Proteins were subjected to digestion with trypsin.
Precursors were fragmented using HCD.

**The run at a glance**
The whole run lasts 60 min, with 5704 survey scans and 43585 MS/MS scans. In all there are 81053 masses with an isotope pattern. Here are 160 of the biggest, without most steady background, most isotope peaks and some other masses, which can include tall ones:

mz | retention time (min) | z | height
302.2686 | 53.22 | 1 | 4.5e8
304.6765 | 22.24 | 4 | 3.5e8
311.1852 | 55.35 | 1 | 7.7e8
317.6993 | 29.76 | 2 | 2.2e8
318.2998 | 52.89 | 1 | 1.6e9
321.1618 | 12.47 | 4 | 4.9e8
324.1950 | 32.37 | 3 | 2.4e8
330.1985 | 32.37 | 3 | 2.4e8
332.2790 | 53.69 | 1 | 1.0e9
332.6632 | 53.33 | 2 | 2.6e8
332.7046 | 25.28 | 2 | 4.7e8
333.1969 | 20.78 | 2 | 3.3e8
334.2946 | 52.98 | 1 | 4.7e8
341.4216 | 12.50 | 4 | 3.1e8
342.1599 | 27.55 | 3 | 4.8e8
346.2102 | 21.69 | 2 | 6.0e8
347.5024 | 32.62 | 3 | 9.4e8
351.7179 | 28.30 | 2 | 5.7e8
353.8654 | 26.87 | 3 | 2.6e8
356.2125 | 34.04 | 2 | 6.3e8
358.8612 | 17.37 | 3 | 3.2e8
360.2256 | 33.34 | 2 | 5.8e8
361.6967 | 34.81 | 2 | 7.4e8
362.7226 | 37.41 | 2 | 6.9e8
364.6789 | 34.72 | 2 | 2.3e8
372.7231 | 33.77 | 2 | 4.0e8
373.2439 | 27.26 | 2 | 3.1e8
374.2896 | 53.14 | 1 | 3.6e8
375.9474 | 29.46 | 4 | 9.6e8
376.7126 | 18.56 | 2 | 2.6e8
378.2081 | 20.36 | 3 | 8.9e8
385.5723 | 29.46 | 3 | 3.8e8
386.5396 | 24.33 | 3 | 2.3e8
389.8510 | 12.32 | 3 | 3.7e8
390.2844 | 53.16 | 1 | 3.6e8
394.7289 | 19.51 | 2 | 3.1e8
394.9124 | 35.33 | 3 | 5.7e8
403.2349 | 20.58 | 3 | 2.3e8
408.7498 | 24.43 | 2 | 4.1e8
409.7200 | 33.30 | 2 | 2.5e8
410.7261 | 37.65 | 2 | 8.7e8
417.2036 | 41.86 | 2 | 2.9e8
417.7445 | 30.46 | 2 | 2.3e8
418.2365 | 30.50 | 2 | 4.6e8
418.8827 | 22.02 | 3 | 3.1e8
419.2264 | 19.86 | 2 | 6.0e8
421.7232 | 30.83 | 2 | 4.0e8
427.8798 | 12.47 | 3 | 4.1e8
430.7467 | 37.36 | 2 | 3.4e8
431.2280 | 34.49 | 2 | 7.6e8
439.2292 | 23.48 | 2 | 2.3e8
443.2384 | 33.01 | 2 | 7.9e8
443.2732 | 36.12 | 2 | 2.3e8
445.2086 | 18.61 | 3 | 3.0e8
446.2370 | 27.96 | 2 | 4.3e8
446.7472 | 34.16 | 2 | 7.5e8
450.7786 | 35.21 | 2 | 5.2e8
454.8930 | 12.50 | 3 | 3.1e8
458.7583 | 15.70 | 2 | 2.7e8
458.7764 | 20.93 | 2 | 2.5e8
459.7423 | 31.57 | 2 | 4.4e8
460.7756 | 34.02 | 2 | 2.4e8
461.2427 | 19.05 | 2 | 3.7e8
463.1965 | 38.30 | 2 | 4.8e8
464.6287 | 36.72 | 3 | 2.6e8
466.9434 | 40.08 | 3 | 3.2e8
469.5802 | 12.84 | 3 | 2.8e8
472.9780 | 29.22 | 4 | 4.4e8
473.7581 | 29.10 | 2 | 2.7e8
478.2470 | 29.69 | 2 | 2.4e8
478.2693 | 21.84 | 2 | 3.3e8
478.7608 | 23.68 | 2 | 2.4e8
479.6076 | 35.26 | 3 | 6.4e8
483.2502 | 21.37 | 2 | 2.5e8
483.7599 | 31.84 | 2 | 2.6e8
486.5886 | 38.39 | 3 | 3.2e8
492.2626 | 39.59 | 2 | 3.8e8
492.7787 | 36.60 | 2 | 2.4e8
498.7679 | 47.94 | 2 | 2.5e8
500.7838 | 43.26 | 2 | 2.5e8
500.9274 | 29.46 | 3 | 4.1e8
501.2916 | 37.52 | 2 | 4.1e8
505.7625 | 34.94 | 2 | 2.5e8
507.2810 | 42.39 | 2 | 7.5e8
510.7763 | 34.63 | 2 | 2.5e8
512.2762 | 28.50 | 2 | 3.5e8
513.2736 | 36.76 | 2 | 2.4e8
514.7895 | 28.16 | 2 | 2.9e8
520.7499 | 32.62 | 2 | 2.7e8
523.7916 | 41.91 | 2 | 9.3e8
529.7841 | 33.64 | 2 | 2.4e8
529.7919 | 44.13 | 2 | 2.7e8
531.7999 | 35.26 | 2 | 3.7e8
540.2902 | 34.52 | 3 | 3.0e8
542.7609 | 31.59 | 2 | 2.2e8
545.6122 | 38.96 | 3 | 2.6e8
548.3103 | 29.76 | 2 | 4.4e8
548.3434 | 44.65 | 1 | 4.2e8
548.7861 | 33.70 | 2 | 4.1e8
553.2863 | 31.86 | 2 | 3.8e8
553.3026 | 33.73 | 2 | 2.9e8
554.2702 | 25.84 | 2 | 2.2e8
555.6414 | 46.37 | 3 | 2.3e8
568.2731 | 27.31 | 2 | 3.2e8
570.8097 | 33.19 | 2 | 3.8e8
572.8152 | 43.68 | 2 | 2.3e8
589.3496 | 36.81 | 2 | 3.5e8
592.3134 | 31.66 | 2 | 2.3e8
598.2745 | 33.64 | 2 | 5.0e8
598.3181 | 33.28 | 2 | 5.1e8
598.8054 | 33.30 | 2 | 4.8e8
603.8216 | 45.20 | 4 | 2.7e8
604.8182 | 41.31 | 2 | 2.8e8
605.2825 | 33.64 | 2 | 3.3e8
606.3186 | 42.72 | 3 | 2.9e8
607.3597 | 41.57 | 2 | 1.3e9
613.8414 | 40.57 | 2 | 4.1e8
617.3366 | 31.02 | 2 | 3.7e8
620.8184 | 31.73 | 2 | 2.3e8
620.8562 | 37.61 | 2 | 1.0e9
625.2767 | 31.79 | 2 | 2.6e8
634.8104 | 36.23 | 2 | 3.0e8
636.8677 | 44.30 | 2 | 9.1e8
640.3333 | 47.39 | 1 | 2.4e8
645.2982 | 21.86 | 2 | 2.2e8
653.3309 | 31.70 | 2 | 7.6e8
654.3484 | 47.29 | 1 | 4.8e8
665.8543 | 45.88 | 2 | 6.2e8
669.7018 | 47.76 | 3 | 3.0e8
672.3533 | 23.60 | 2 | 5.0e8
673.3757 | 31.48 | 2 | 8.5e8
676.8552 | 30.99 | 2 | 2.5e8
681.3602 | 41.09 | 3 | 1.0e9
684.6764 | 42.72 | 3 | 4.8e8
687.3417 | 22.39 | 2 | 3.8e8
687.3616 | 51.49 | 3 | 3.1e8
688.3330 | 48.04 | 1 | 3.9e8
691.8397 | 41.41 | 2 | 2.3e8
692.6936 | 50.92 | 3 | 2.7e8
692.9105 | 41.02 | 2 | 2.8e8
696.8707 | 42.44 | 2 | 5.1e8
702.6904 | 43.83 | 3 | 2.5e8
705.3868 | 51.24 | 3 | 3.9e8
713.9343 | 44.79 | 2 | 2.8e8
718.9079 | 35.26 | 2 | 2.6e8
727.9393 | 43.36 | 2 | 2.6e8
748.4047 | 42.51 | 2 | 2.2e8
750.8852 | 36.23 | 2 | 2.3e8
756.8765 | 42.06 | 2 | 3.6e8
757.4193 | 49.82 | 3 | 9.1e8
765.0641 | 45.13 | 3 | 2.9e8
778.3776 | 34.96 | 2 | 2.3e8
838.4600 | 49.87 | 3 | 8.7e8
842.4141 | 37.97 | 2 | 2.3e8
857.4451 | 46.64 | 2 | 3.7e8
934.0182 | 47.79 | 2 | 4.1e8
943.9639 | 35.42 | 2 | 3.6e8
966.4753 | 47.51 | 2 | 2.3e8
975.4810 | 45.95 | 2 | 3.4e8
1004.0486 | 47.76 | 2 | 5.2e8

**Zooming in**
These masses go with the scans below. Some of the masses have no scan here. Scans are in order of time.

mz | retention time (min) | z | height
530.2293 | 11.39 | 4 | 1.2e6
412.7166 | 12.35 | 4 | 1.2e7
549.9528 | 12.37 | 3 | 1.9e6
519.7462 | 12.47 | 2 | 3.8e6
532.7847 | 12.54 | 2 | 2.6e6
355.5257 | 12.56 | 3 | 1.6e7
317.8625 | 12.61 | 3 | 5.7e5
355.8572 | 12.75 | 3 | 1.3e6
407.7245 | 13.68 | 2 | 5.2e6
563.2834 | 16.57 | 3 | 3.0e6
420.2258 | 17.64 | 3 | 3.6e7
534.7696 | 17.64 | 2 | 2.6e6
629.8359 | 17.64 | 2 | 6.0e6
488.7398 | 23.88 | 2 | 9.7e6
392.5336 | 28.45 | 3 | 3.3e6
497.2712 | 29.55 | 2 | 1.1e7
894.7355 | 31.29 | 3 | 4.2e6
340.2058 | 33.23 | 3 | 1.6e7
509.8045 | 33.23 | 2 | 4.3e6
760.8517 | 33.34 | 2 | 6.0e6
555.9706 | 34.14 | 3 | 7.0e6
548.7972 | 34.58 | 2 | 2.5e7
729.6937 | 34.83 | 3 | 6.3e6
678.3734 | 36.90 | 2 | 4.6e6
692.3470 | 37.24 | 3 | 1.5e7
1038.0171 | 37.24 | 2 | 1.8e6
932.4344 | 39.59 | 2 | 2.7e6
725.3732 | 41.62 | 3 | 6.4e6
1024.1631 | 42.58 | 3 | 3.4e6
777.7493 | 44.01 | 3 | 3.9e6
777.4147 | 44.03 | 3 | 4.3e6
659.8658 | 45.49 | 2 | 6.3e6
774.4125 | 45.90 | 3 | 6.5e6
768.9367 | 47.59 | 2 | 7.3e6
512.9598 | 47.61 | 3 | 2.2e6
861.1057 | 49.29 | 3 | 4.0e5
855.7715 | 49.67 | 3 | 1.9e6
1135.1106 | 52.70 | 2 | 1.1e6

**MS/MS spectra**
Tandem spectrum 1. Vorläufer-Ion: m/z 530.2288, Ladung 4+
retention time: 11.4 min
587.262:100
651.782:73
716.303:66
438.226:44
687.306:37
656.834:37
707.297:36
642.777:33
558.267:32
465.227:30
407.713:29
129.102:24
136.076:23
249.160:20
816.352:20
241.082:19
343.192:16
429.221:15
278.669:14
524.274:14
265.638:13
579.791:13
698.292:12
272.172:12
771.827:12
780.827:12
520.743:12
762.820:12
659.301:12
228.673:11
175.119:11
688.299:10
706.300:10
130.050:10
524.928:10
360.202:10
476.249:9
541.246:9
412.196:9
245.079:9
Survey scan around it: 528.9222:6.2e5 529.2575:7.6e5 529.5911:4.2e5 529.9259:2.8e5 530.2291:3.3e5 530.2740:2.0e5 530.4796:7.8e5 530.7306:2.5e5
Proposed sequence: GSRQEEEEDEDEERQPR
ID confidence: confident, 99%
Interpreted peaks: y1 175.119; y2 272.172; y4²⁺ 278.669; y5²⁺ 343.192; y6²⁺ 407.713; y7²⁺ 465.227; y9²⁺ 587.262; y10²⁺ 651.782; y11²⁺ 716.303; y12²⁺ 780.827; b4 429.221; b5 558.267; b6 687.306; b7 816.352; y8-H2O²⁺ 520.743; y10-H2O²⁺ 642.777; y11-H2O²⁺ 707.297; y12-H2O²⁺ 771.827; b4-NH3 412.196; internal ED 245.079

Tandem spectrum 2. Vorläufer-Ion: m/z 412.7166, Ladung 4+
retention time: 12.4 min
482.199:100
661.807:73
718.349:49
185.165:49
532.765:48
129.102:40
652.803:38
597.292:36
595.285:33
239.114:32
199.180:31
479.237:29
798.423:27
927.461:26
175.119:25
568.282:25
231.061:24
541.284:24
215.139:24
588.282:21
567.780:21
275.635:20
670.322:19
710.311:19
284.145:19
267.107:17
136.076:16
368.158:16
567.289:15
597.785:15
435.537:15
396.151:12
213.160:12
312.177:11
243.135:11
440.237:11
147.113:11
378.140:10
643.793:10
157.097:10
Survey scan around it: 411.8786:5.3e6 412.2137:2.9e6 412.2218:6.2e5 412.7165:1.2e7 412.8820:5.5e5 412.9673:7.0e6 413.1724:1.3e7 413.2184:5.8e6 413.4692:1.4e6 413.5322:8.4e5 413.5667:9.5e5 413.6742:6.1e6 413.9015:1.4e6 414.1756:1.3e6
Proposed sequence: VLLEEHEKETQHR
ID confidence: confident, 99%
Interpreted peaks: y1 175.119; y2 312.177; y3 440.237; y4 541.284; y5 670.322; y6 798.423; y7 927.461; y8²⁺ 532.765; y9²⁺ 597.292; y10²⁺ 661.807; y11²⁺ 718.349; y11³⁺ 479.237; b2 213.160; y9-H2O²⁺ 588.282; y10-H2O²⁺ 652.803; a2 185.165; internal LE-CO 215.139; internal EH-CO 239.114; internal LE 243.135; internal EH 267.107; internal EEH-H2O 378.140; internal EEH 396.151

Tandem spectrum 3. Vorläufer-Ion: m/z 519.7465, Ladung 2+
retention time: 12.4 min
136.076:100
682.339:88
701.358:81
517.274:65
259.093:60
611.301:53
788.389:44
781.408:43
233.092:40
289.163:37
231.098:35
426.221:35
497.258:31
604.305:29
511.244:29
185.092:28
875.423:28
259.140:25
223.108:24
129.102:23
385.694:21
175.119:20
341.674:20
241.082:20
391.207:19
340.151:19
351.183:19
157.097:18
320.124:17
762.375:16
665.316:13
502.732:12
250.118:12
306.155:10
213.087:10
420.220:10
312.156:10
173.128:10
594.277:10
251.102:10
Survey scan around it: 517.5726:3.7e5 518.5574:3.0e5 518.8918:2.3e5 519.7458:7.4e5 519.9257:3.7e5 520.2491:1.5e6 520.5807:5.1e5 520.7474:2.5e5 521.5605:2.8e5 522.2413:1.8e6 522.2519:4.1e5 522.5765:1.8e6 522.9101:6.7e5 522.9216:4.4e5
Proposed sequence: YSSPSPGSTR
ID confidence: confident, 99%
Interpreted peaks: y1 175.119; y4 420.220; y5 517.274; y5²⁺ 259.140; y6 604.305; y7 701.358; y7²⁺ 351.183; y8 788.389; y9 875.423; b2 251.102; y8-H2O²⁺ 385.694; b2-H2O 233.092; b3-H2O 320.124; a2 223.108; internal SP-CO 157.097; internal SP 185.092; imm(Y) 136.076

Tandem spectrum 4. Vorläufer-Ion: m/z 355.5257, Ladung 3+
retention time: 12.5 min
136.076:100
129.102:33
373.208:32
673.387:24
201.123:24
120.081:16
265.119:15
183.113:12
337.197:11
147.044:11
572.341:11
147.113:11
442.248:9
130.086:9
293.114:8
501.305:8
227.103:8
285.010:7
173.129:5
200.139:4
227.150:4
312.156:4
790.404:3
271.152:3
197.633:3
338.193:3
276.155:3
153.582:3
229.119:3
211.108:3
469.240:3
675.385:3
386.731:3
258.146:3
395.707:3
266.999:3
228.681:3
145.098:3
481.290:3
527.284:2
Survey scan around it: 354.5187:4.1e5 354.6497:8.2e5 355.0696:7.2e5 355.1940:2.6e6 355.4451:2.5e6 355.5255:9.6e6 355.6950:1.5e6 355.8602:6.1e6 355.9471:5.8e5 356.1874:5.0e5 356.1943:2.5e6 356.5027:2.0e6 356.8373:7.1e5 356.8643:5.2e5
Proposed sequence: YEVTAKPEK
ID confidence: confident, 99%
Interpreted peaks: y1 147.113; y2 276.155; y3 373.208; y4 501.305; y5 572.341; y6 673.387; y6²⁺ 337.197; y7²⁺ 386.731; b2 293.114; y1-H2O 129.102; y1-NH3 130.086; y2-H2O 258.146; y8-H2O²⁺ 442.248; a2 265.119; internal VT-CO 173.129; internal VT-H2O 183.113; internal AK 200.139; internal VT 201.123; internal EV-H2O 211.108; internal PE 227.103; internal EV 229.119; imm(Y) 136.076

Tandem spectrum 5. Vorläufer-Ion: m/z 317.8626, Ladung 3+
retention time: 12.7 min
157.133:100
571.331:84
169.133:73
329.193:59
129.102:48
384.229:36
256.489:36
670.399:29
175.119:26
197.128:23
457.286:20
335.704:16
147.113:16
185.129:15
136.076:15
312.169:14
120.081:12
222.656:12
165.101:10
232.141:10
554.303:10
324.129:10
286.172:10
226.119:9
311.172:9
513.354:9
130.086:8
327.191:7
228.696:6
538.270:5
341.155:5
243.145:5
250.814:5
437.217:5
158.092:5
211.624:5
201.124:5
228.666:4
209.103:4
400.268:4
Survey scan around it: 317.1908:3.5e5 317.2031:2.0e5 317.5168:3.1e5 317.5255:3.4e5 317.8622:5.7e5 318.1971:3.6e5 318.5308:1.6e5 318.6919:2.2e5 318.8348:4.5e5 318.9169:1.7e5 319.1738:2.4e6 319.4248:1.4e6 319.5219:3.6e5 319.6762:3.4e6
Proposed sequence: AIPVNKPGR
ID confidence: confident, 99%
Interpreted peaks: y1 175.119; y2 232.141; y3 329.193; y3²⁺ 165.101; y4 457.286; y5 571.331; y5²⁺ 286.172; y6 670.399; y6²⁺ 335.704; y7²⁺ 384.229; y7³⁺ 256.489; b2 185.129; y1-NH3 158.092; y3-NH3 312.169; y5-NH3 554.303; y6-NH3²⁺ 327.191; a2 157.133; internal PV-CO 169.133; internal PV 197.128; internal NK 243.145; internal PVN 311.172

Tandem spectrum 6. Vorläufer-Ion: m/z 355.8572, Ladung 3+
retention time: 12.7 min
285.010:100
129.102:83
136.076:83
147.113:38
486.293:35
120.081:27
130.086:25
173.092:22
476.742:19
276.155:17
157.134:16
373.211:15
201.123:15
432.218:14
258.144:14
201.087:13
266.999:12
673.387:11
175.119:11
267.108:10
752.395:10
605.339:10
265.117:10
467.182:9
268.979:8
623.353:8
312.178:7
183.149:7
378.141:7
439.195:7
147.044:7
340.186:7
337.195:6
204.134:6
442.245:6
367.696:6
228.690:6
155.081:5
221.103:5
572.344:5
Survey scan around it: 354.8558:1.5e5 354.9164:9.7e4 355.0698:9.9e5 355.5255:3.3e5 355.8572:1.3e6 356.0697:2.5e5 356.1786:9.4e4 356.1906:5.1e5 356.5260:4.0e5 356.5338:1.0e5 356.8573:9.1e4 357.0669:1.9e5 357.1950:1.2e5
Proposed sequence: YEVTAKPEK picked at isotope +1
ID confidence: fairly confident, 90%
Interpreted peaks: y1 147.113; y2 276.155; y3 373.211; y5 572.344; y6 673.387; y6²⁺ 337.195; y1-H2O 129.102; y1-NH3 130.086; y2-H2O 258.144; y8-H2O²⁺ 442.245; a2 265.117; imm(Y) 136.076

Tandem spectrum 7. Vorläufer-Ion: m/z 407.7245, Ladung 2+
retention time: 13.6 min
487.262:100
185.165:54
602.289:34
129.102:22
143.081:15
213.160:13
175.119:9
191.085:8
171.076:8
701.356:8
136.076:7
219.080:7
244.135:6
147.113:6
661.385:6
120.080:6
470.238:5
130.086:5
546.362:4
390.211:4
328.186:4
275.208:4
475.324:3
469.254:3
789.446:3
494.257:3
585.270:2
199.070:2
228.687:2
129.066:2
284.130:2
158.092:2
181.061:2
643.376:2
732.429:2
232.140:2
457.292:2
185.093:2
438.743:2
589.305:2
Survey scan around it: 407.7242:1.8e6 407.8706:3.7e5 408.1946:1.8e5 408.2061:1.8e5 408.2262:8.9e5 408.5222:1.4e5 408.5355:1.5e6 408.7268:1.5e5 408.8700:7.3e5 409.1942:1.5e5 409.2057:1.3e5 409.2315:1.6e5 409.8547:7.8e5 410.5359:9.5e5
Proposed sequence: LVDPSQR
ID confidence: confident, 99%
Interpreted peaks: y1 175.119; y3 390.211; y4 487.262; y4²⁺ 244.135; y5 602.289; y6 701.356; b2 213.160; b3 328.186; y1-NH3 158.092; y4-H2O 469.254; y4-NH3 470.238; b5-H2O 494.257; a2 185.165; internal PS 185.093

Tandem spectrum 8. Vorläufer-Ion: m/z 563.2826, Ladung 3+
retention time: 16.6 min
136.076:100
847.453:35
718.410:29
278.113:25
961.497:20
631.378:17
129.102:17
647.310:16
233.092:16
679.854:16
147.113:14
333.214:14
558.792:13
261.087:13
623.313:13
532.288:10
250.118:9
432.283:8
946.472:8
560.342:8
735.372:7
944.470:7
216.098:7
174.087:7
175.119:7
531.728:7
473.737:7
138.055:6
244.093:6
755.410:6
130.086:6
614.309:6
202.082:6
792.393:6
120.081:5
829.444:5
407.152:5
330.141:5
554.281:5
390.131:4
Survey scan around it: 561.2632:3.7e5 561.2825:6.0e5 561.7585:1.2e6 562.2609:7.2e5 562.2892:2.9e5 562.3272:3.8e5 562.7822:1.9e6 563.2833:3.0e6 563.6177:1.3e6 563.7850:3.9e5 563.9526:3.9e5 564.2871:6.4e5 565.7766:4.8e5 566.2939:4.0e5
Proposed sequence: NSQLEGIGNKN(+0.98)GQATR
ID confidence: confident, 98%
Interpreted peaks: y1 175.119; y5 532.288; y6 647.310; y9 946.472; y9²⁺ 473.737; y11²⁺ 558.792; y12²⁺ 623.313; y13²⁺ 679.854; b2 202.082; b3 330.141; y12-H2O²⁺ 614.309; y14-NH3²⁺ 735.372; a2 174.087

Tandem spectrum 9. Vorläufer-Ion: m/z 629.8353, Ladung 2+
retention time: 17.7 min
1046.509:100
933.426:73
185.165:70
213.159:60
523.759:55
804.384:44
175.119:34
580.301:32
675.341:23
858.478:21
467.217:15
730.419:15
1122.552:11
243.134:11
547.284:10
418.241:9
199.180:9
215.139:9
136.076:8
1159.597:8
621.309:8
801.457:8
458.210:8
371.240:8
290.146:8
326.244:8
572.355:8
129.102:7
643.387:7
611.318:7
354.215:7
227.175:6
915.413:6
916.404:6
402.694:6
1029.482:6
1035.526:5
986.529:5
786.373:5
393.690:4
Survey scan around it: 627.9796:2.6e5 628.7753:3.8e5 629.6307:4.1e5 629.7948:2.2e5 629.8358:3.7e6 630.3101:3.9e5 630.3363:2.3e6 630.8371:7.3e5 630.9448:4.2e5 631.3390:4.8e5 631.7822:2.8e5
Proposed sequence: VLLEEQEKDR
ID confidence: confident, 99%
Interpreted peaks: y1 175.119; y2 290.146; y3 418.241; y4 547.284; y5 675.341; y6 804.384; y6²⁺ 402.694; y7 933.426; y7²⁺ 467.217; y8 1046.509; y8²⁺ 523.759; y9 1159.597; y9²⁺ 580.301; b2 213.159; b3 326.244; y6-H2O 786.373; y6-H2O²⁺ 393.690; y7-H2O 915.413; y7-NH3 916.404; y7-H2O²⁺ 458.210; y8-NH3 1029.482; a2 185.165; internal LL-CO 199.180; internal LE-CO 215.139; internal LL 227.175; internal LE 243.134

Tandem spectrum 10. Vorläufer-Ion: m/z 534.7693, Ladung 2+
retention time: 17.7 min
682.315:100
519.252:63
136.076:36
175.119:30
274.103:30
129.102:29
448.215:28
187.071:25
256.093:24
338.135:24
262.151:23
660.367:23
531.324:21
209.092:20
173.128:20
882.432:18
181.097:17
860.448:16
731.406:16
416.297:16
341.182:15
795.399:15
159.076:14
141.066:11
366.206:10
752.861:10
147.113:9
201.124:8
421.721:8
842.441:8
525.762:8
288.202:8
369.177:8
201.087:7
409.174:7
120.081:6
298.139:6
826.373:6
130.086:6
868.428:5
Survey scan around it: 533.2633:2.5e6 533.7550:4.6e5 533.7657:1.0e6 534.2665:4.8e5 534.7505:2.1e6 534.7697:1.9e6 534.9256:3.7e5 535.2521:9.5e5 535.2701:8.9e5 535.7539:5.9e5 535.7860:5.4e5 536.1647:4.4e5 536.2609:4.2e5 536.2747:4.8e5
Proposed sequence: (-17.03)-QPEAEDKIR
ID confidence: confident, 99%
Interpreted peaks: y1 175.119; y2 288.202; y3 416.297; y4 531.324; y5 660.367; y6 731.406; y6²⁺ 366.206; y7 860.448; b2 209.092; b3 338.135; b4 409.174; y7-H2O 842.441; y7-H2O²⁺ 421.721; a2 181.097; precursor-H2O²⁺ 525.762; internal PEA 298.139

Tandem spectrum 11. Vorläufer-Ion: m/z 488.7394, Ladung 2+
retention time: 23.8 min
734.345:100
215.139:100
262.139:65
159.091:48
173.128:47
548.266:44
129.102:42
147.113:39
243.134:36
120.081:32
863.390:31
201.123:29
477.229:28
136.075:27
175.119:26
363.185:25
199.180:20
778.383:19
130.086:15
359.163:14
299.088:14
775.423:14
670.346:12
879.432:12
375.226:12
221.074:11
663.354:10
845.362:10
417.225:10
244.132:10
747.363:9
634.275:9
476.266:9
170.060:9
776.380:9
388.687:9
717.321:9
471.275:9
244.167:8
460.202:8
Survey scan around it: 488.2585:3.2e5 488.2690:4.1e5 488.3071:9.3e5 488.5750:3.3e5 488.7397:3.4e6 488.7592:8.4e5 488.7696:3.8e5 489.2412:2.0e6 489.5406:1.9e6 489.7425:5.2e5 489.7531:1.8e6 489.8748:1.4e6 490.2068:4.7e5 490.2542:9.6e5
Proposed sequence: unknown

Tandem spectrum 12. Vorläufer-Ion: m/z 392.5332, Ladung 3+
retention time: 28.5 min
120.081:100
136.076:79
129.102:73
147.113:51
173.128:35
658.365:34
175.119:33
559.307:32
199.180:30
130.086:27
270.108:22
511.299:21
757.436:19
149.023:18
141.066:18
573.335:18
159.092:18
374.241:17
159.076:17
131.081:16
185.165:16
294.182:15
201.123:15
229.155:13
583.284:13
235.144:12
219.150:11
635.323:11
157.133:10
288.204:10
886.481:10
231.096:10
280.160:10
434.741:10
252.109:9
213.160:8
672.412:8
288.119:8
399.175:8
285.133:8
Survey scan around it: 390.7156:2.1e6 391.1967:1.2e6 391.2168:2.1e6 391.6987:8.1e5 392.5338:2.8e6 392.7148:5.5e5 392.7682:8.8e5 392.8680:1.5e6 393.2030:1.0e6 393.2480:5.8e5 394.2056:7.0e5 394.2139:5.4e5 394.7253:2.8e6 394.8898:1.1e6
Proposed sequence: MGTEVILC(+57.02)PR
ID confidence: tentative, 45%
Interpreted peaks: y1 175.119; y5 658.365; y6 757.436; y7 886.481; y7-H2O²⁺ 434.741

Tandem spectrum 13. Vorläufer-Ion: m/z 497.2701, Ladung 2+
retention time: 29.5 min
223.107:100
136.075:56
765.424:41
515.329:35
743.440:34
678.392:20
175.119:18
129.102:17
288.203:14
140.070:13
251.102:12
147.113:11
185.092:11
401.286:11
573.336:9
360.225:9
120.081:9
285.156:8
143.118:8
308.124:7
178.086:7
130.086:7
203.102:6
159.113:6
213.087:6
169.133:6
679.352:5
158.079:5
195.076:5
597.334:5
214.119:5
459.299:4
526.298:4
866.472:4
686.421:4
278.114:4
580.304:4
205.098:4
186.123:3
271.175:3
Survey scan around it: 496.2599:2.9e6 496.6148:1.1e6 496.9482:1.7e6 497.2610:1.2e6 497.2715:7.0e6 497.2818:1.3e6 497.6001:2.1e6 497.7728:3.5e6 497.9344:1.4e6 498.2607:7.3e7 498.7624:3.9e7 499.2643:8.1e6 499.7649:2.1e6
Proposed sequence: SYGLNVNVK
ID confidence: tentative, 50%
Not ruled out: SYGINVNVK - tentative, 50%
Mass alone cannot separate the I and L versions.
Interpreted peaks (top candidate): y1 147.113; y3 360.225; y5 573.336; y6 686.421; y7 743.440; b2 251.102; b3 308.124; y1-H2O 129.102; y1-NH3 130.086; a2 223.107; internal NV-CO 186.123; internal NV 214.119; internal GLN 285.156; imm(Y) 136.075

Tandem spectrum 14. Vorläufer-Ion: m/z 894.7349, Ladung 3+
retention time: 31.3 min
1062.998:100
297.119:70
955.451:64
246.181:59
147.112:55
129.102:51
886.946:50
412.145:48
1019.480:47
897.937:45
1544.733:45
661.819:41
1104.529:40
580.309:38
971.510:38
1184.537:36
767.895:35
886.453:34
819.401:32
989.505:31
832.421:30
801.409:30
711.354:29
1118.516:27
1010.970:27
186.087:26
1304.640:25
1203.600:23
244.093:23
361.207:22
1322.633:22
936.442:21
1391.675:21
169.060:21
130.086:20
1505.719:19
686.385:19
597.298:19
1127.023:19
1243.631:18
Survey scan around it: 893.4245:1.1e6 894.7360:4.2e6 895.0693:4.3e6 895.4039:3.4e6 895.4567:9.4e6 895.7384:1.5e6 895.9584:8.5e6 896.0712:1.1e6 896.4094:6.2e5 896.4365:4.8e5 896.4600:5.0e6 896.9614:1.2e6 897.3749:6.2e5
Proposed sequence: EGQDQSQDMELVETRPSGDGTFQK
ID confidence: confident, 99%
Interpreted peaks: y1 147.112; y5 580.309; y9 936.442; y11²⁺ 597.298; y12 1322.633; y12²⁺ 661.819; y13²⁺ 711.354; y14²⁺ 767.895; y15²⁺ 832.421; y16²⁺ 897.937; y17²⁺ 955.451; y18²⁺ 1019.480; y19²⁺ 1062.998; y20²⁺ 1127.023; y21²⁺ 1184.537; y1-H2O 129.102; y1-NH3 130.086; y18-NH3²⁺ 1010.970; y20-NH3²⁺ 1118.516; b2-H2O 169.060; b3-H2O 297.119; b4-H2O 412.145; internal GQ 186.087; internal QD 244.093

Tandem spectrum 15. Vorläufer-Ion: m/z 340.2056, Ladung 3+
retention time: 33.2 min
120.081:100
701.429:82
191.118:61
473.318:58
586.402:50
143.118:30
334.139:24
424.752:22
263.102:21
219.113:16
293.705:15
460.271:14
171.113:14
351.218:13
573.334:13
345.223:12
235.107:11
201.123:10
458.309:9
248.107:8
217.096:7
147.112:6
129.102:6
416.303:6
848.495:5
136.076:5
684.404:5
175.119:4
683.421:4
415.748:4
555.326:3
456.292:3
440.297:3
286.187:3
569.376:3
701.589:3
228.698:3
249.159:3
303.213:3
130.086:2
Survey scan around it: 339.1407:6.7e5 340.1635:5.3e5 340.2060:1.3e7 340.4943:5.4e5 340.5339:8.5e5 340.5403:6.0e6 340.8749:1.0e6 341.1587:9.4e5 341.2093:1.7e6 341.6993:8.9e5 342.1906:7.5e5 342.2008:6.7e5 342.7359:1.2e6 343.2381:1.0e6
Proposed sequence: VAFDLGLRK
ID confidence: confident, 99%
Interpreted peaks: y1 147.112; y2 303.213; y4 473.318; y5 586.402; y5²⁺ 293.705; y6 701.429; y6²⁺ 351.218; y7 848.495; y7²⁺ 424.752; y8²⁺ 460.271; b2 171.113; y1-H2O 129.102; y1-NH3 130.086; y2-NH3 286.187; y4-NH3 456.292; y5-NH3 569.376; y6-H2O 683.421; y6-NH3 684.404; y7-H2O²⁺ 415.748; a2 143.118; internal AF-CO 191.118; internal AF 219.113; internal FD-CO 235.107; internal FD 263.102; internal AFD 334.139; internal LGLR 440.297; imm(F) 120.081

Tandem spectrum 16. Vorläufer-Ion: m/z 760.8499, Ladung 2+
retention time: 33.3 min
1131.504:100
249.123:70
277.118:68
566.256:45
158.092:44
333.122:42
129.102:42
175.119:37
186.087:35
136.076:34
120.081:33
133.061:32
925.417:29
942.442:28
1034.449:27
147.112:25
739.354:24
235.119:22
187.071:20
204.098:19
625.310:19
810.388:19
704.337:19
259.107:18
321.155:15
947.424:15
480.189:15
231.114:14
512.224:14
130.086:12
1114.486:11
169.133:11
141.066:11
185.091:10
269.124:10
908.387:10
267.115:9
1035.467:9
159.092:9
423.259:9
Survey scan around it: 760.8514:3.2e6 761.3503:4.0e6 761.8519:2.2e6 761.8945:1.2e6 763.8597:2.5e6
Proposed sequence: no peptide assigned

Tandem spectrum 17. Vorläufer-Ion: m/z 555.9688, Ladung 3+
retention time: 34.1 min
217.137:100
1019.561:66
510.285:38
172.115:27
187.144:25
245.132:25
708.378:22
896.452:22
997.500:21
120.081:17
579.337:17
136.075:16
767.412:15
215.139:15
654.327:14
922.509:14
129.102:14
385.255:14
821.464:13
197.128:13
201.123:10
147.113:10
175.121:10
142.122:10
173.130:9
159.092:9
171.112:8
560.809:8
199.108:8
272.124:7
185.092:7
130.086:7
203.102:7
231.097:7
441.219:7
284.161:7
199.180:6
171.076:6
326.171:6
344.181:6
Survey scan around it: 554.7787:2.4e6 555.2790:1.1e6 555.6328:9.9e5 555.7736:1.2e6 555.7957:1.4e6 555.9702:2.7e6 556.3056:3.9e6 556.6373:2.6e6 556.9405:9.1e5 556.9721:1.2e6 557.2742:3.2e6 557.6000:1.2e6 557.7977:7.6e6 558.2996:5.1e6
Proposed sequence: MILSTTPTIEGHPIR
ID confidence: confident, 99%
Interpreted peaks: y1 175.121; y3 385.255; y5 579.337; y6 708.378; y7 821.464; y8 922.509; y9 1019.561; y9²⁺ 510.285; y10²⁺ 560.809; b2 245.132; a2 217.137; internal TP-CO 171.112; internal LS-CO 173.130; internal TT-H2O 185.092; internal TI-CO 187.144; internal TI-H2O 197.128; internal TP 199.108; internal LS 201.123; internal TT 203.102; internal TI 215.139; internal TIE-H2O 326.171; internal TIE 344.181

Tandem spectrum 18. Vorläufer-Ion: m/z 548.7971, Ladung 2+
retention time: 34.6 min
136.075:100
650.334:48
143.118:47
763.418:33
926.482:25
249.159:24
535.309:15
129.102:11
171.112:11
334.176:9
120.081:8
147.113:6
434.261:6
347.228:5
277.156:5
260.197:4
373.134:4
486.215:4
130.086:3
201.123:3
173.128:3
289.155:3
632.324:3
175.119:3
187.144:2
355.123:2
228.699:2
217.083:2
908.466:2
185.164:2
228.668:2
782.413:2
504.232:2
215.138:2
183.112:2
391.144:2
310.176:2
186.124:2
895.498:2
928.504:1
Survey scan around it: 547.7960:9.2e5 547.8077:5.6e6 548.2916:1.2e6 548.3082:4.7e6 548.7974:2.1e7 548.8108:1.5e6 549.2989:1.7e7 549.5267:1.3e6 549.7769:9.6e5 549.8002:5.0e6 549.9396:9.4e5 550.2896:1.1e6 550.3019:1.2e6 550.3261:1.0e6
Proposed sequence: GLYIDTSSLK
ID confidence: confident, 99%
Interpreted peaks: y1 147.113; y2 260.197; y3 347.228; y4 434.261; y5 535.309; y6 650.334; y7 763.418; y8 926.482; b2 171.112; b3 334.176; y1-H2O 129.102; y1-NH3 130.086; y6-H2O 632.324; y8-H2O 908.466; a2 143.118; internal SL-CO 173.128; internal SL-H2O 183.112; internal SL 201.123; internal DT 217.083; internal LY-CO 249.159; internal LY 277.156; internal DTSS 391.144; imm(Y) 136.075

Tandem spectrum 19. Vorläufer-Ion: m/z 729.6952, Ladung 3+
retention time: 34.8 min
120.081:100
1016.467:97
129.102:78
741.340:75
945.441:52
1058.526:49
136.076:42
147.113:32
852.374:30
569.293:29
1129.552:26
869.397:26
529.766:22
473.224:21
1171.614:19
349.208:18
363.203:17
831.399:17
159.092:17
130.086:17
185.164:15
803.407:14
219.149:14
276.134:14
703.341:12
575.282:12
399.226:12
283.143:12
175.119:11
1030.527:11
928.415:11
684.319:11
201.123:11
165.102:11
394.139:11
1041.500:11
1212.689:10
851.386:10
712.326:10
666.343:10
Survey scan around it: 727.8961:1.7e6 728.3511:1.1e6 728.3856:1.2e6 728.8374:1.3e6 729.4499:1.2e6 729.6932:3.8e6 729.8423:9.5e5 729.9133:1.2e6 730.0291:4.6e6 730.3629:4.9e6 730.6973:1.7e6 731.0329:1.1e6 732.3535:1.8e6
Proposed sequence: KFSPDQQNLIFQGDGYTTK
ID confidence: confident, 99%
Interpreted peaks: y1 147.113; y3 349.208; y5 569.293; y6 684.319; y7 741.340; y8 869.397; y9 1016.467; y10 1129.552; b3 363.203; b5 575.282; b6 703.341; b7 831.399; b8 945.441; b8²⁺ 473.224; b9 1058.526; b9²⁺ 529.766; b10 1171.614; y1-H2O 129.102; y1-NH3 130.086; y8-H2O 851.386; y8-NH3 852.374; b8-NH3 928.415; b9-NH3 1041.500; a7 803.407; a9 1030.527; internal FQ 276.134; imm(F) 120.081; imm(Y) 136.076

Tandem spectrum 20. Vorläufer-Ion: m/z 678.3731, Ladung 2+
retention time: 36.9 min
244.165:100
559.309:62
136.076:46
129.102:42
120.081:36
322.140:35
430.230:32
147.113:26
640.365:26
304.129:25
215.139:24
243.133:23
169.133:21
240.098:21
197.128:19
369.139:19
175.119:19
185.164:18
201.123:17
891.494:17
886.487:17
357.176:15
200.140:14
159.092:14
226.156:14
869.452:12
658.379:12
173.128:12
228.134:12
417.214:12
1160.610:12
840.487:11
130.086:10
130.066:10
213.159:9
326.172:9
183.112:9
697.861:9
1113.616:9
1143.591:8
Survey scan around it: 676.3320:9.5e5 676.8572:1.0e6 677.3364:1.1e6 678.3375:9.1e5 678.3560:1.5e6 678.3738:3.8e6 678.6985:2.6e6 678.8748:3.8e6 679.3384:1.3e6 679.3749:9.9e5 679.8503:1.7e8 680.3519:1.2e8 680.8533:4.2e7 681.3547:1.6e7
Proposed sequence: IENLDLVPVESK
ID confidence: confident, 98%
Interpreted peaks: y1 147.113; y5 559.309; y6 658.379; y8 886.487; y10 1113.616; b2 243.133; b3 357.176; y1-H2O 129.102; y1-NH3 130.086; y6-H2O 640.365; a2 215.139; internal PVE 326.172

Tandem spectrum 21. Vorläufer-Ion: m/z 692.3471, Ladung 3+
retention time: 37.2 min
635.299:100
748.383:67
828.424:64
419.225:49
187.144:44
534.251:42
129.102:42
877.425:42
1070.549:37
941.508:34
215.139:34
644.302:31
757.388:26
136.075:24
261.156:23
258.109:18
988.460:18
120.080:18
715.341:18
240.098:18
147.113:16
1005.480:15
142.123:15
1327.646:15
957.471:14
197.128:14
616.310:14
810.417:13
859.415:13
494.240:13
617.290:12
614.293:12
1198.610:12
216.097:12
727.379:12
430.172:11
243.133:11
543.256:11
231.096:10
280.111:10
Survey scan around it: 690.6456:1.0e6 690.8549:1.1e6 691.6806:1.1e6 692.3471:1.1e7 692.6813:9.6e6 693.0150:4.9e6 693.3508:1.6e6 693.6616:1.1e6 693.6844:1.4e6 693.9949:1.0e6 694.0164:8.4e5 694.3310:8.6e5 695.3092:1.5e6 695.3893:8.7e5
Proposed sequence: LTEYHLALEQELTDGTNK
ID confidence: confident, 99%
Interpreted peaks: y1 147.113; y2 261.156; y4 419.225; y5 534.251; y6 635.299; y7 748.383; y8 877.425; y9 1005.480; b2 215.139; b5 644.302; b6 757.388; b7 828.424; b8 941.508; b9 1070.549; b10 1198.610; b11 1327.646; y1-H2O 129.102; y6-H2O 617.290; y8-H2O 859.415; y9-NH3 988.460; y9-H2O²⁺ 494.240; b2-H2O 197.128; b7-H2O 810.417; a2 187.144; a5 616.310; internal TN 216.097; internal TE 231.096; internal EQ-H2O 240.098; internal LE 243.133; internal EQ 258.109; internal EYH 430.172; internal EYHL 543.256; imm(Y) 136.075

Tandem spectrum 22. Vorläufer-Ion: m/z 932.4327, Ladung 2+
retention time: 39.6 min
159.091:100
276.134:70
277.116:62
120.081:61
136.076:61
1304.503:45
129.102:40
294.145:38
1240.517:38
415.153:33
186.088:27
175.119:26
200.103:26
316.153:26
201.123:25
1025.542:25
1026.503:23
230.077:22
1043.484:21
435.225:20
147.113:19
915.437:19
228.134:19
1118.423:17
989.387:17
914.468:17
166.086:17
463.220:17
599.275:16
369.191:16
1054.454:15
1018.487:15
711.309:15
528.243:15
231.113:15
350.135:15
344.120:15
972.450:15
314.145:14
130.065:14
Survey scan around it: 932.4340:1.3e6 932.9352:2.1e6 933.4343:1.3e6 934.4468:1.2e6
Proposed sequence: LSWGQTGNQAIDNNAQF
ID confidence: fairly confident, 90%
Interpreted peaks: y1 166.086; y2 294.145; b2 201.123; b9 972.450; b10 1043.484; y2-H2O 276.134; y2-NH3 277.116; b3-H2O 369.191; internal NQA 314.145; internal DNN 344.120; imm(F) 120.081; imm(W) 159.091

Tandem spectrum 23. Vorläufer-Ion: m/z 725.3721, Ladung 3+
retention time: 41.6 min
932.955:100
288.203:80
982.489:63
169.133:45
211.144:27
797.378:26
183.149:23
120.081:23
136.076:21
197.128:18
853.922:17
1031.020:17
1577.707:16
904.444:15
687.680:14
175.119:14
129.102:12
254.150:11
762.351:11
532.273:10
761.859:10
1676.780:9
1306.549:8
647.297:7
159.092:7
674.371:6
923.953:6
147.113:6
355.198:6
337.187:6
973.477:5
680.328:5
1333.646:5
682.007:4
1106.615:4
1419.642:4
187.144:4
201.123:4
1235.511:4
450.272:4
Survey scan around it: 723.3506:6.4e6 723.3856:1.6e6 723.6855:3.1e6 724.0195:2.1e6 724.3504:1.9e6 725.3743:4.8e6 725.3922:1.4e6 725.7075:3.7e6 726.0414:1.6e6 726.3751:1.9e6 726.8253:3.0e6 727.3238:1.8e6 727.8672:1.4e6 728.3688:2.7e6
Proposed sequence: LPVGTIAYLVNRDDDEDLR
ID confidence: confident, 99%
Interpreted peaks: y1 175.119; y2 288.203; y4 532.273; y5 647.297; y11²⁺ 680.328; y12²⁺ 761.859; y13²⁺ 797.378; y14²⁺ 853.922; y15²⁺ 904.444; y16²⁺ 932.955; y17²⁺ 982.489; y18²⁺ 1031.020; y18³⁺ 687.680; b2 211.144; y16-H2O²⁺ 923.953; y17-H2O²⁺ 973.477; b5-H2O 450.272; a2 183.149; internal PV-CO 169.133; internal PV 197.128; internal PVG 254.150; internal PVGT 355.198; imm(Y) 136.076

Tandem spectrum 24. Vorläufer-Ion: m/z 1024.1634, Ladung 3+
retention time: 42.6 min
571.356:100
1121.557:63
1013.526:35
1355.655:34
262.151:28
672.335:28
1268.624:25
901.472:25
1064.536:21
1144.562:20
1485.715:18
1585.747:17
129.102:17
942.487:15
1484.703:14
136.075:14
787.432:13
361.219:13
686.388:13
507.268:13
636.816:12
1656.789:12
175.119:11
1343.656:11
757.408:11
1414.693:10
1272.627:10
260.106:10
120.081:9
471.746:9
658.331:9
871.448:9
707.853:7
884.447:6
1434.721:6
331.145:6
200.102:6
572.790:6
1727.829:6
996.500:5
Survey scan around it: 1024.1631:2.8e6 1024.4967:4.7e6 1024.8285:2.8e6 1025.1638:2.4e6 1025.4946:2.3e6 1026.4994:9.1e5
Proposed sequence: KVTAEEVNAAMQAAATESFGYNTDPIVSR
ID confidence: confident, 99%
Interpreted peaks: y1 175.119; y2 262.151; y3 361.219; y5 571.356; y6 686.388; y7 787.432; y8 901.472; y9 1064.536; y10 1121.557; y11 1268.624; y12 1355.655; y13 1484.703; y14 1585.747; y15 1656.789; y16 1727.829; b7 757.408; b8 871.448; b9 942.487; b9²⁺ 471.746; b10 1013.526; b10²⁺ 507.268; b11 1144.562; b11²⁺ 572.790; b12 1272.627; b12²⁺ 636.816; b13 1343.656; b13²⁺ 672.335; b14 1414.693; b14²⁺ 707.853; y8-NH3 884.447; b10-NH3 996.500; internal QA 200.102; internal MQ 260.106; internal AMQ 331.145; imm(F) 120.081; imm(Y) 136.075; y13 iso1 1485.715

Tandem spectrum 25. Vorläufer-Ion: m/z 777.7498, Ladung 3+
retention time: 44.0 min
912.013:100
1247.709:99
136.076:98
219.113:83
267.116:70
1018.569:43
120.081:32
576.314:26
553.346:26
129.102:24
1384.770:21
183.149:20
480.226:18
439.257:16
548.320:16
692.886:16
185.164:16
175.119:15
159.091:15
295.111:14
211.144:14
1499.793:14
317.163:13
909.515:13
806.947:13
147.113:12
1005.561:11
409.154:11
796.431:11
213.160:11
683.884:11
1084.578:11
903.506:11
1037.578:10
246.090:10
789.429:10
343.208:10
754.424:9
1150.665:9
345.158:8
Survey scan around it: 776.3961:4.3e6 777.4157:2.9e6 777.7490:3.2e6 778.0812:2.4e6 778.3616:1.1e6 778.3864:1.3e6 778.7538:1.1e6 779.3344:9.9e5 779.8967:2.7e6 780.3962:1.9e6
Proposed sequence: YMGGVPILDHPLQLNEPLPAR picked at isotope +1
ID confidence: confident, 99%
Interpreted peaks: y1 175.119; y3 343.208; y5 553.346; y7 796.431; y8 909.515; y9 1037.578; y10 1150.665; y11 1247.709; y12 1384.770; y12²⁺ 692.886; y13 1499.793; y14²⁺ 806.947; y16²⁺ 912.013; y19²⁺ 1018.569; b2 295.111; b4 409.154; y12-H2O²⁺ 683.884; y16-NH3²⁺ 903.506; a2 267.116; internal PI-CO 183.149; internal PI 211.144; internal MGG 246.090; internal MGGV 345.158; internal PILD 439.257; internal PILDH 576.314; imm(Y) 136.076

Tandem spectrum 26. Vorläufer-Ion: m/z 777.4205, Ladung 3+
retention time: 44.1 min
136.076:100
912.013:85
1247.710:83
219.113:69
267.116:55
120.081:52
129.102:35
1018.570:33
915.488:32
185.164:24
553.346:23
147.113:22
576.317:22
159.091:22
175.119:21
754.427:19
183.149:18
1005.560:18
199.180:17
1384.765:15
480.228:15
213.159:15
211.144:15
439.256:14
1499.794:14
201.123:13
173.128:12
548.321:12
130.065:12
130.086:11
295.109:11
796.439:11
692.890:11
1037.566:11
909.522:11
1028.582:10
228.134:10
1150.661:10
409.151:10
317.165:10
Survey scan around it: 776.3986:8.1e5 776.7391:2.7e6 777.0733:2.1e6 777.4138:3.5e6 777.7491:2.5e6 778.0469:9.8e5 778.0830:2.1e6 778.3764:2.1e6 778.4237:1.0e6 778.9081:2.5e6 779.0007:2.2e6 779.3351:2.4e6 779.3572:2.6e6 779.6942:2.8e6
Proposed sequence: YMGGVPILDHPLQLNEPLPAR
ID confidence: fairly confident, 90%
Interpreted peaks: y1 175.119; y5 553.346; y7 796.439; y8 909.522; y9 1037.566; y10 1150.661; y11 1247.710; y12 1384.765; y12²⁺ 692.890; y13 1499.794; y16²⁺ 912.013; y19²⁺ 1018.570; b2 295.109; b4 409.151; a2 267.116; internal PI-CO 183.149; internal PI 211.144; internal LN 228.134; internal PILD 439.256; internal PILDH 576.317; imm(Y) 136.076

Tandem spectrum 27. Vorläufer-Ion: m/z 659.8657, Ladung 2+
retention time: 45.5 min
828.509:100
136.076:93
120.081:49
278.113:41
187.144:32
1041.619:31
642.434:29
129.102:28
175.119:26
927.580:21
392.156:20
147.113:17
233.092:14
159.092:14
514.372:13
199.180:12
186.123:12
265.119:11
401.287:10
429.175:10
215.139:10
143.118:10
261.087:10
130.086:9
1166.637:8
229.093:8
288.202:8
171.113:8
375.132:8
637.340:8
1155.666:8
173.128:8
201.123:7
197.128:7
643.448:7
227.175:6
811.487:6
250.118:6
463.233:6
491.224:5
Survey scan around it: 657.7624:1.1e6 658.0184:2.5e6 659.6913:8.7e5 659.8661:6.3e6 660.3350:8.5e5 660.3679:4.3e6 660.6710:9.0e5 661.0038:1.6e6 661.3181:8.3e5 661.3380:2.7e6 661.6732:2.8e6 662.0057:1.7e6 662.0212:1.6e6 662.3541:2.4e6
Proposed sequence: YNNVWQIIIR
ID confidence: confident, 99%
Interpreted peaks: y1 175.119; y2 288.202; y3 401.287; y4 514.372; y5 642.434; y6 828.509; y7 927.580; y8 1041.619; y9 1155.666; b2 278.113; b3 392.156; b4 491.224; y6-NH3 811.487; b2-NH3 261.087; b3-NH3 375.132; a2 250.118; a4 463.233; internal II-CO 199.180; internal II 227.175; internal NN 229.093; imm(Y) 136.076; imm(W) 159.092

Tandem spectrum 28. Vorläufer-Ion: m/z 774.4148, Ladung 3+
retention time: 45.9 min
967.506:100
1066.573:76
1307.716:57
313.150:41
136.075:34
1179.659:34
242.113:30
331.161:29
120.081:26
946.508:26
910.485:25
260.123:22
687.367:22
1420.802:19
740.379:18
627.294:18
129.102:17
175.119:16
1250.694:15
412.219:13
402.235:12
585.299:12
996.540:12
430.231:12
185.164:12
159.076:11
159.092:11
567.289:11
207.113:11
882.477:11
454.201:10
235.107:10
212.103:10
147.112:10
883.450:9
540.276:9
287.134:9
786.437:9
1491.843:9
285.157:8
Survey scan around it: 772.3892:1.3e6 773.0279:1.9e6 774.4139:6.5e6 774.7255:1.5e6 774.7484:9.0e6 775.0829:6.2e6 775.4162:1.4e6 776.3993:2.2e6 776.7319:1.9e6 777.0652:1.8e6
Proposed sequence: TGTAVGAGSGAALGALVGGLLNNSHR
ID confidence: tentative, 50%
Not ruled out: TGTAVGAGSGAALGAIVGGLLNNSHR - tentative, 50%
Mass alone cannot separate the I and L versions.
Interpreted peaks (top candidate): y1 175.119; y5 627.294; y6 740.379; y8 910.485; y9 967.506; y10 1066.573; y11 1179.659; y12 1250.694; y13 1307.716; y14 1420.802; y15 1491.843; y19²⁺ 882.477; y21²⁺ 946.508; b2 159.076; b3 260.123; b4 331.161; b5 430.231; b3-H2O 242.113; b4-H2O 313.150; b5-H2O 412.219; b7-H2O 540.276; a5 402.235; internal VGAG 285.157; internal SGAA 287.134

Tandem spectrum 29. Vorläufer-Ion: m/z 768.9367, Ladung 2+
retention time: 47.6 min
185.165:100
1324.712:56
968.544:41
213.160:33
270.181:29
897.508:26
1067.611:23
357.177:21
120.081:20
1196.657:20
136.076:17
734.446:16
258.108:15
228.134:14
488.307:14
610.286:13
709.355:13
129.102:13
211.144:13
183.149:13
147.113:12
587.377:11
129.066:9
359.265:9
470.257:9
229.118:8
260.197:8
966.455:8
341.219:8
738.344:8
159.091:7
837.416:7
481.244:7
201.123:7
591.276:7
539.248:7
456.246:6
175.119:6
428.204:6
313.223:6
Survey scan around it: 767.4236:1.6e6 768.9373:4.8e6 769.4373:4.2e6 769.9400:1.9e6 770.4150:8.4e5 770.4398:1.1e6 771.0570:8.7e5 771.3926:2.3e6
Proposed sequence: IVGAEVAYFVEVLK
ID confidence: confident, 99%
Interpreted peaks: y1 147.113; y2 260.197; y3 359.265; y4 488.307; y5 587.377; y6 734.446; y7 897.508; y8 968.544; y9 1067.611; y10 1196.657; y12 1324.712; b2 213.160; b3 270.181; b4 341.219; b5 470.257; y1-H2O 129.102; a2 185.165; a4 313.223; internal GA 129.066; internal EV-CO 201.123; internal VGA 228.134; internal EV 229.118; internal GAE 258.108; internal VGAE 357.177; internal VAYF 481.244; internal YFVE 539.248; imm(F) 120.081; imm(Y) 136.076

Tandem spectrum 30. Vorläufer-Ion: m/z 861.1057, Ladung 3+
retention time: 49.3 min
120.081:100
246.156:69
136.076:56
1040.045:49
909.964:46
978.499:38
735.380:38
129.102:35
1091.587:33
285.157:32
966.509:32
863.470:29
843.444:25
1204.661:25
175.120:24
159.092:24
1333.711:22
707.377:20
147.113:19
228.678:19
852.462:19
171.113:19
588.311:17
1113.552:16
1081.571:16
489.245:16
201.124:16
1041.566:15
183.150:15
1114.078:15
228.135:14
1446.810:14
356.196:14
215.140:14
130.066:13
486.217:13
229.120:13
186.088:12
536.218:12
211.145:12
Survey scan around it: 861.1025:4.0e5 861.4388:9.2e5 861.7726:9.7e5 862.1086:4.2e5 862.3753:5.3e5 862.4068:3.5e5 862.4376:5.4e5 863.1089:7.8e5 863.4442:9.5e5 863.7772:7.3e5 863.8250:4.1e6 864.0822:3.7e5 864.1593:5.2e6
Proposed sequence: LGNAM(+15.99)FIDEQLELLDKFVQDAR
ID confidence: confident, 99%
Interpreted peaks: y1 175.120; y2 246.156; y4 489.245; y5 588.311; y6 735.380; y7 863.470; y8 978.499; y9 1091.587; y10 1204.661; y11 1333.711; y12 1446.810; y14²⁺ 852.462; y15²⁺ 909.964; y16²⁺ 966.509; y17²⁺ 1040.045; y18²⁺ 1113.552; b2 171.113; b3 285.157; b4 356.196; y14-H2O²⁺ 843.444; internal NA 186.088; internal ID-CO 201.124; internal VQ 228.135; internal ID 229.120; internal IDEQ 486.217; imm(F) 120.081

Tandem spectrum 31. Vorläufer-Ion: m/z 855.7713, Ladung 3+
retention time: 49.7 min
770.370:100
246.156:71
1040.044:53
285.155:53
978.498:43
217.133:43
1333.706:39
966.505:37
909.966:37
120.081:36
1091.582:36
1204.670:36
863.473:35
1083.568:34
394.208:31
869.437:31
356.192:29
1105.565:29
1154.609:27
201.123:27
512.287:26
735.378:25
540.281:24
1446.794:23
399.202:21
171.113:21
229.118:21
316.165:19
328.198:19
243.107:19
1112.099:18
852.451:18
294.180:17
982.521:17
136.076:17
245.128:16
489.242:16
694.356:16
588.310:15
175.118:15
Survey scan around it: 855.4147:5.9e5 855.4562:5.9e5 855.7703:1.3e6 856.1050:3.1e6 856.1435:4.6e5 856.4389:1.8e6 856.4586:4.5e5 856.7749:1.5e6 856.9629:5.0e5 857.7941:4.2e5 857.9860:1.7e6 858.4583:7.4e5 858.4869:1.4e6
Compared with scan 30, this peptide measures about 16.00 Da lighter. The peaks in common include scan 30's y9, y10, y11, y12, y14²⁺, y15²⁺, y16²⁺ and y17²⁺. Moved by the same mass, divided by the ion's charge: scan 30's y18²⁺ to 1105.565.
Proposed sequence: LGNAMFIDEQLELLDKFVQDAR
ID confidence: confident, 99%
Interpreted peaks: y1 175.118; y2 246.156; y4 489.242; y5 588.310; y6 735.378; y7 863.473; y8 978.498; y9 1091.582; y10 1204.670; y11 1333.706; y12 1446.794; y14²⁺ 852.451; y15²⁺ 909.966; y16²⁺ 966.505; y17²⁺ 1040.044; y18²⁺ 1105.565; b2 171.113; b3 285.155; b4 356.192; a4 328.198; internal ID-CO 201.123; internal ID 229.118; internal GNA 243.107; imm(F) 120.081

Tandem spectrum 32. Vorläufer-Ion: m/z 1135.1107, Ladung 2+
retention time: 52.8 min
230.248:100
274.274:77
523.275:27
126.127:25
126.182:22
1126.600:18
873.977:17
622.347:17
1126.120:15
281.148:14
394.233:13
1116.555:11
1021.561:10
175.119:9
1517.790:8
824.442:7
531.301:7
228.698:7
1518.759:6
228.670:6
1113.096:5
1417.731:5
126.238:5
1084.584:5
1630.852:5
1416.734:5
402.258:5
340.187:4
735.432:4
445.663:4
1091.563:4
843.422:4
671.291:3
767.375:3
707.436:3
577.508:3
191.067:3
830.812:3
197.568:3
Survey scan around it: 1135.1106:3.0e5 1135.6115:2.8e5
Proposed sequence: no peptide assigned

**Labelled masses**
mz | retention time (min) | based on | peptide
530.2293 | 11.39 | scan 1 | GSRQEEEEDEDEERQPR
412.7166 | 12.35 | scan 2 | VLLEEHEKETQHR
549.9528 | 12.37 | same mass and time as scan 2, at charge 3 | VLLEEHEKETQHR
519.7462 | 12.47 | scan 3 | YSSPSPGSTR
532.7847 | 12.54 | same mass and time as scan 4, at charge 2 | YEVTAKPEK
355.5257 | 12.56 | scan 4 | YEVTAKPEK
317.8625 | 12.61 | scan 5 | AIPVNKPGR
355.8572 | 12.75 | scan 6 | YEVTAKPEK picked at isotope +1
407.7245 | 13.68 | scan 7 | LVDPSQR
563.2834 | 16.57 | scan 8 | NSQLEGIGNKN(+0.98)GQATR
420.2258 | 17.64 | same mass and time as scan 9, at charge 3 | VLLEEQEKDR
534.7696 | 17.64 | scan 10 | (-17.03)-QPEAEDKIR
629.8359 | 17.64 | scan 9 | VLLEEQEKDR
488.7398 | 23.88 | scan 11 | unlabelled
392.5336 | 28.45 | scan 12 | MGTEVILC(+57.02)PR (only a guess)
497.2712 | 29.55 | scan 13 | SYGLNVNVK (I or L uncertain)
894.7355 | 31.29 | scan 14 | EGQDQSQDMELVETRPSGDGTFQK
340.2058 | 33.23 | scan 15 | VAFDLGLRK
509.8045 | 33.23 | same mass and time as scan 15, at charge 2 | VAFDLGLRK
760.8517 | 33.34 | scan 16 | unlabelled
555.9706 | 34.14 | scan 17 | MILSTTPTIEGHPIR
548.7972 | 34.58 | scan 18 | GLYIDTSSLK
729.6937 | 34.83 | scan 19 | KFSPDQQNLIFQGDGYTTK
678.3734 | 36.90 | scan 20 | IENLDLVPVESK
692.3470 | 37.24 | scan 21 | LTEYHLALEQELTDGTNK
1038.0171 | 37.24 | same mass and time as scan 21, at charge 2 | LTEYHLALEQELTDGTNK
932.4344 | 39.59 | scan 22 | LSWGQTGNQAIDNNAQF
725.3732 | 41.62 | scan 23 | LPVGTIAYLVNRDDDEDLR
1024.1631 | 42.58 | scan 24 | KVTAEEVNAAMQAAATESFGYNTDPIVSR
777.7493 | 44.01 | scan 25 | YMGGVPILDHPLQLNEPLPAR picked at isotope +1
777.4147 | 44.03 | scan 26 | YMGGVPILDHPLQLNEPLPAR
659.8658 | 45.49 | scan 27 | YNNVWQIIIR
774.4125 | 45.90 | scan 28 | TGTAVGAGSGAALGALVGGLLNNSHR (I or L uncertain)
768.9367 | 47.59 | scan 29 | IVGAEVAYFVEVLK
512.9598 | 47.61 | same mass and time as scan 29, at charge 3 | IVGAEVAYFVEVLK
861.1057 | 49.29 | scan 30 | LGNAM(+15.99)FIDEQLELLDKFVQDAR
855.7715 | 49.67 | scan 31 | LGNAMFIDEQLELLDKFVQDAR
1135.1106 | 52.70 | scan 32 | unlabelled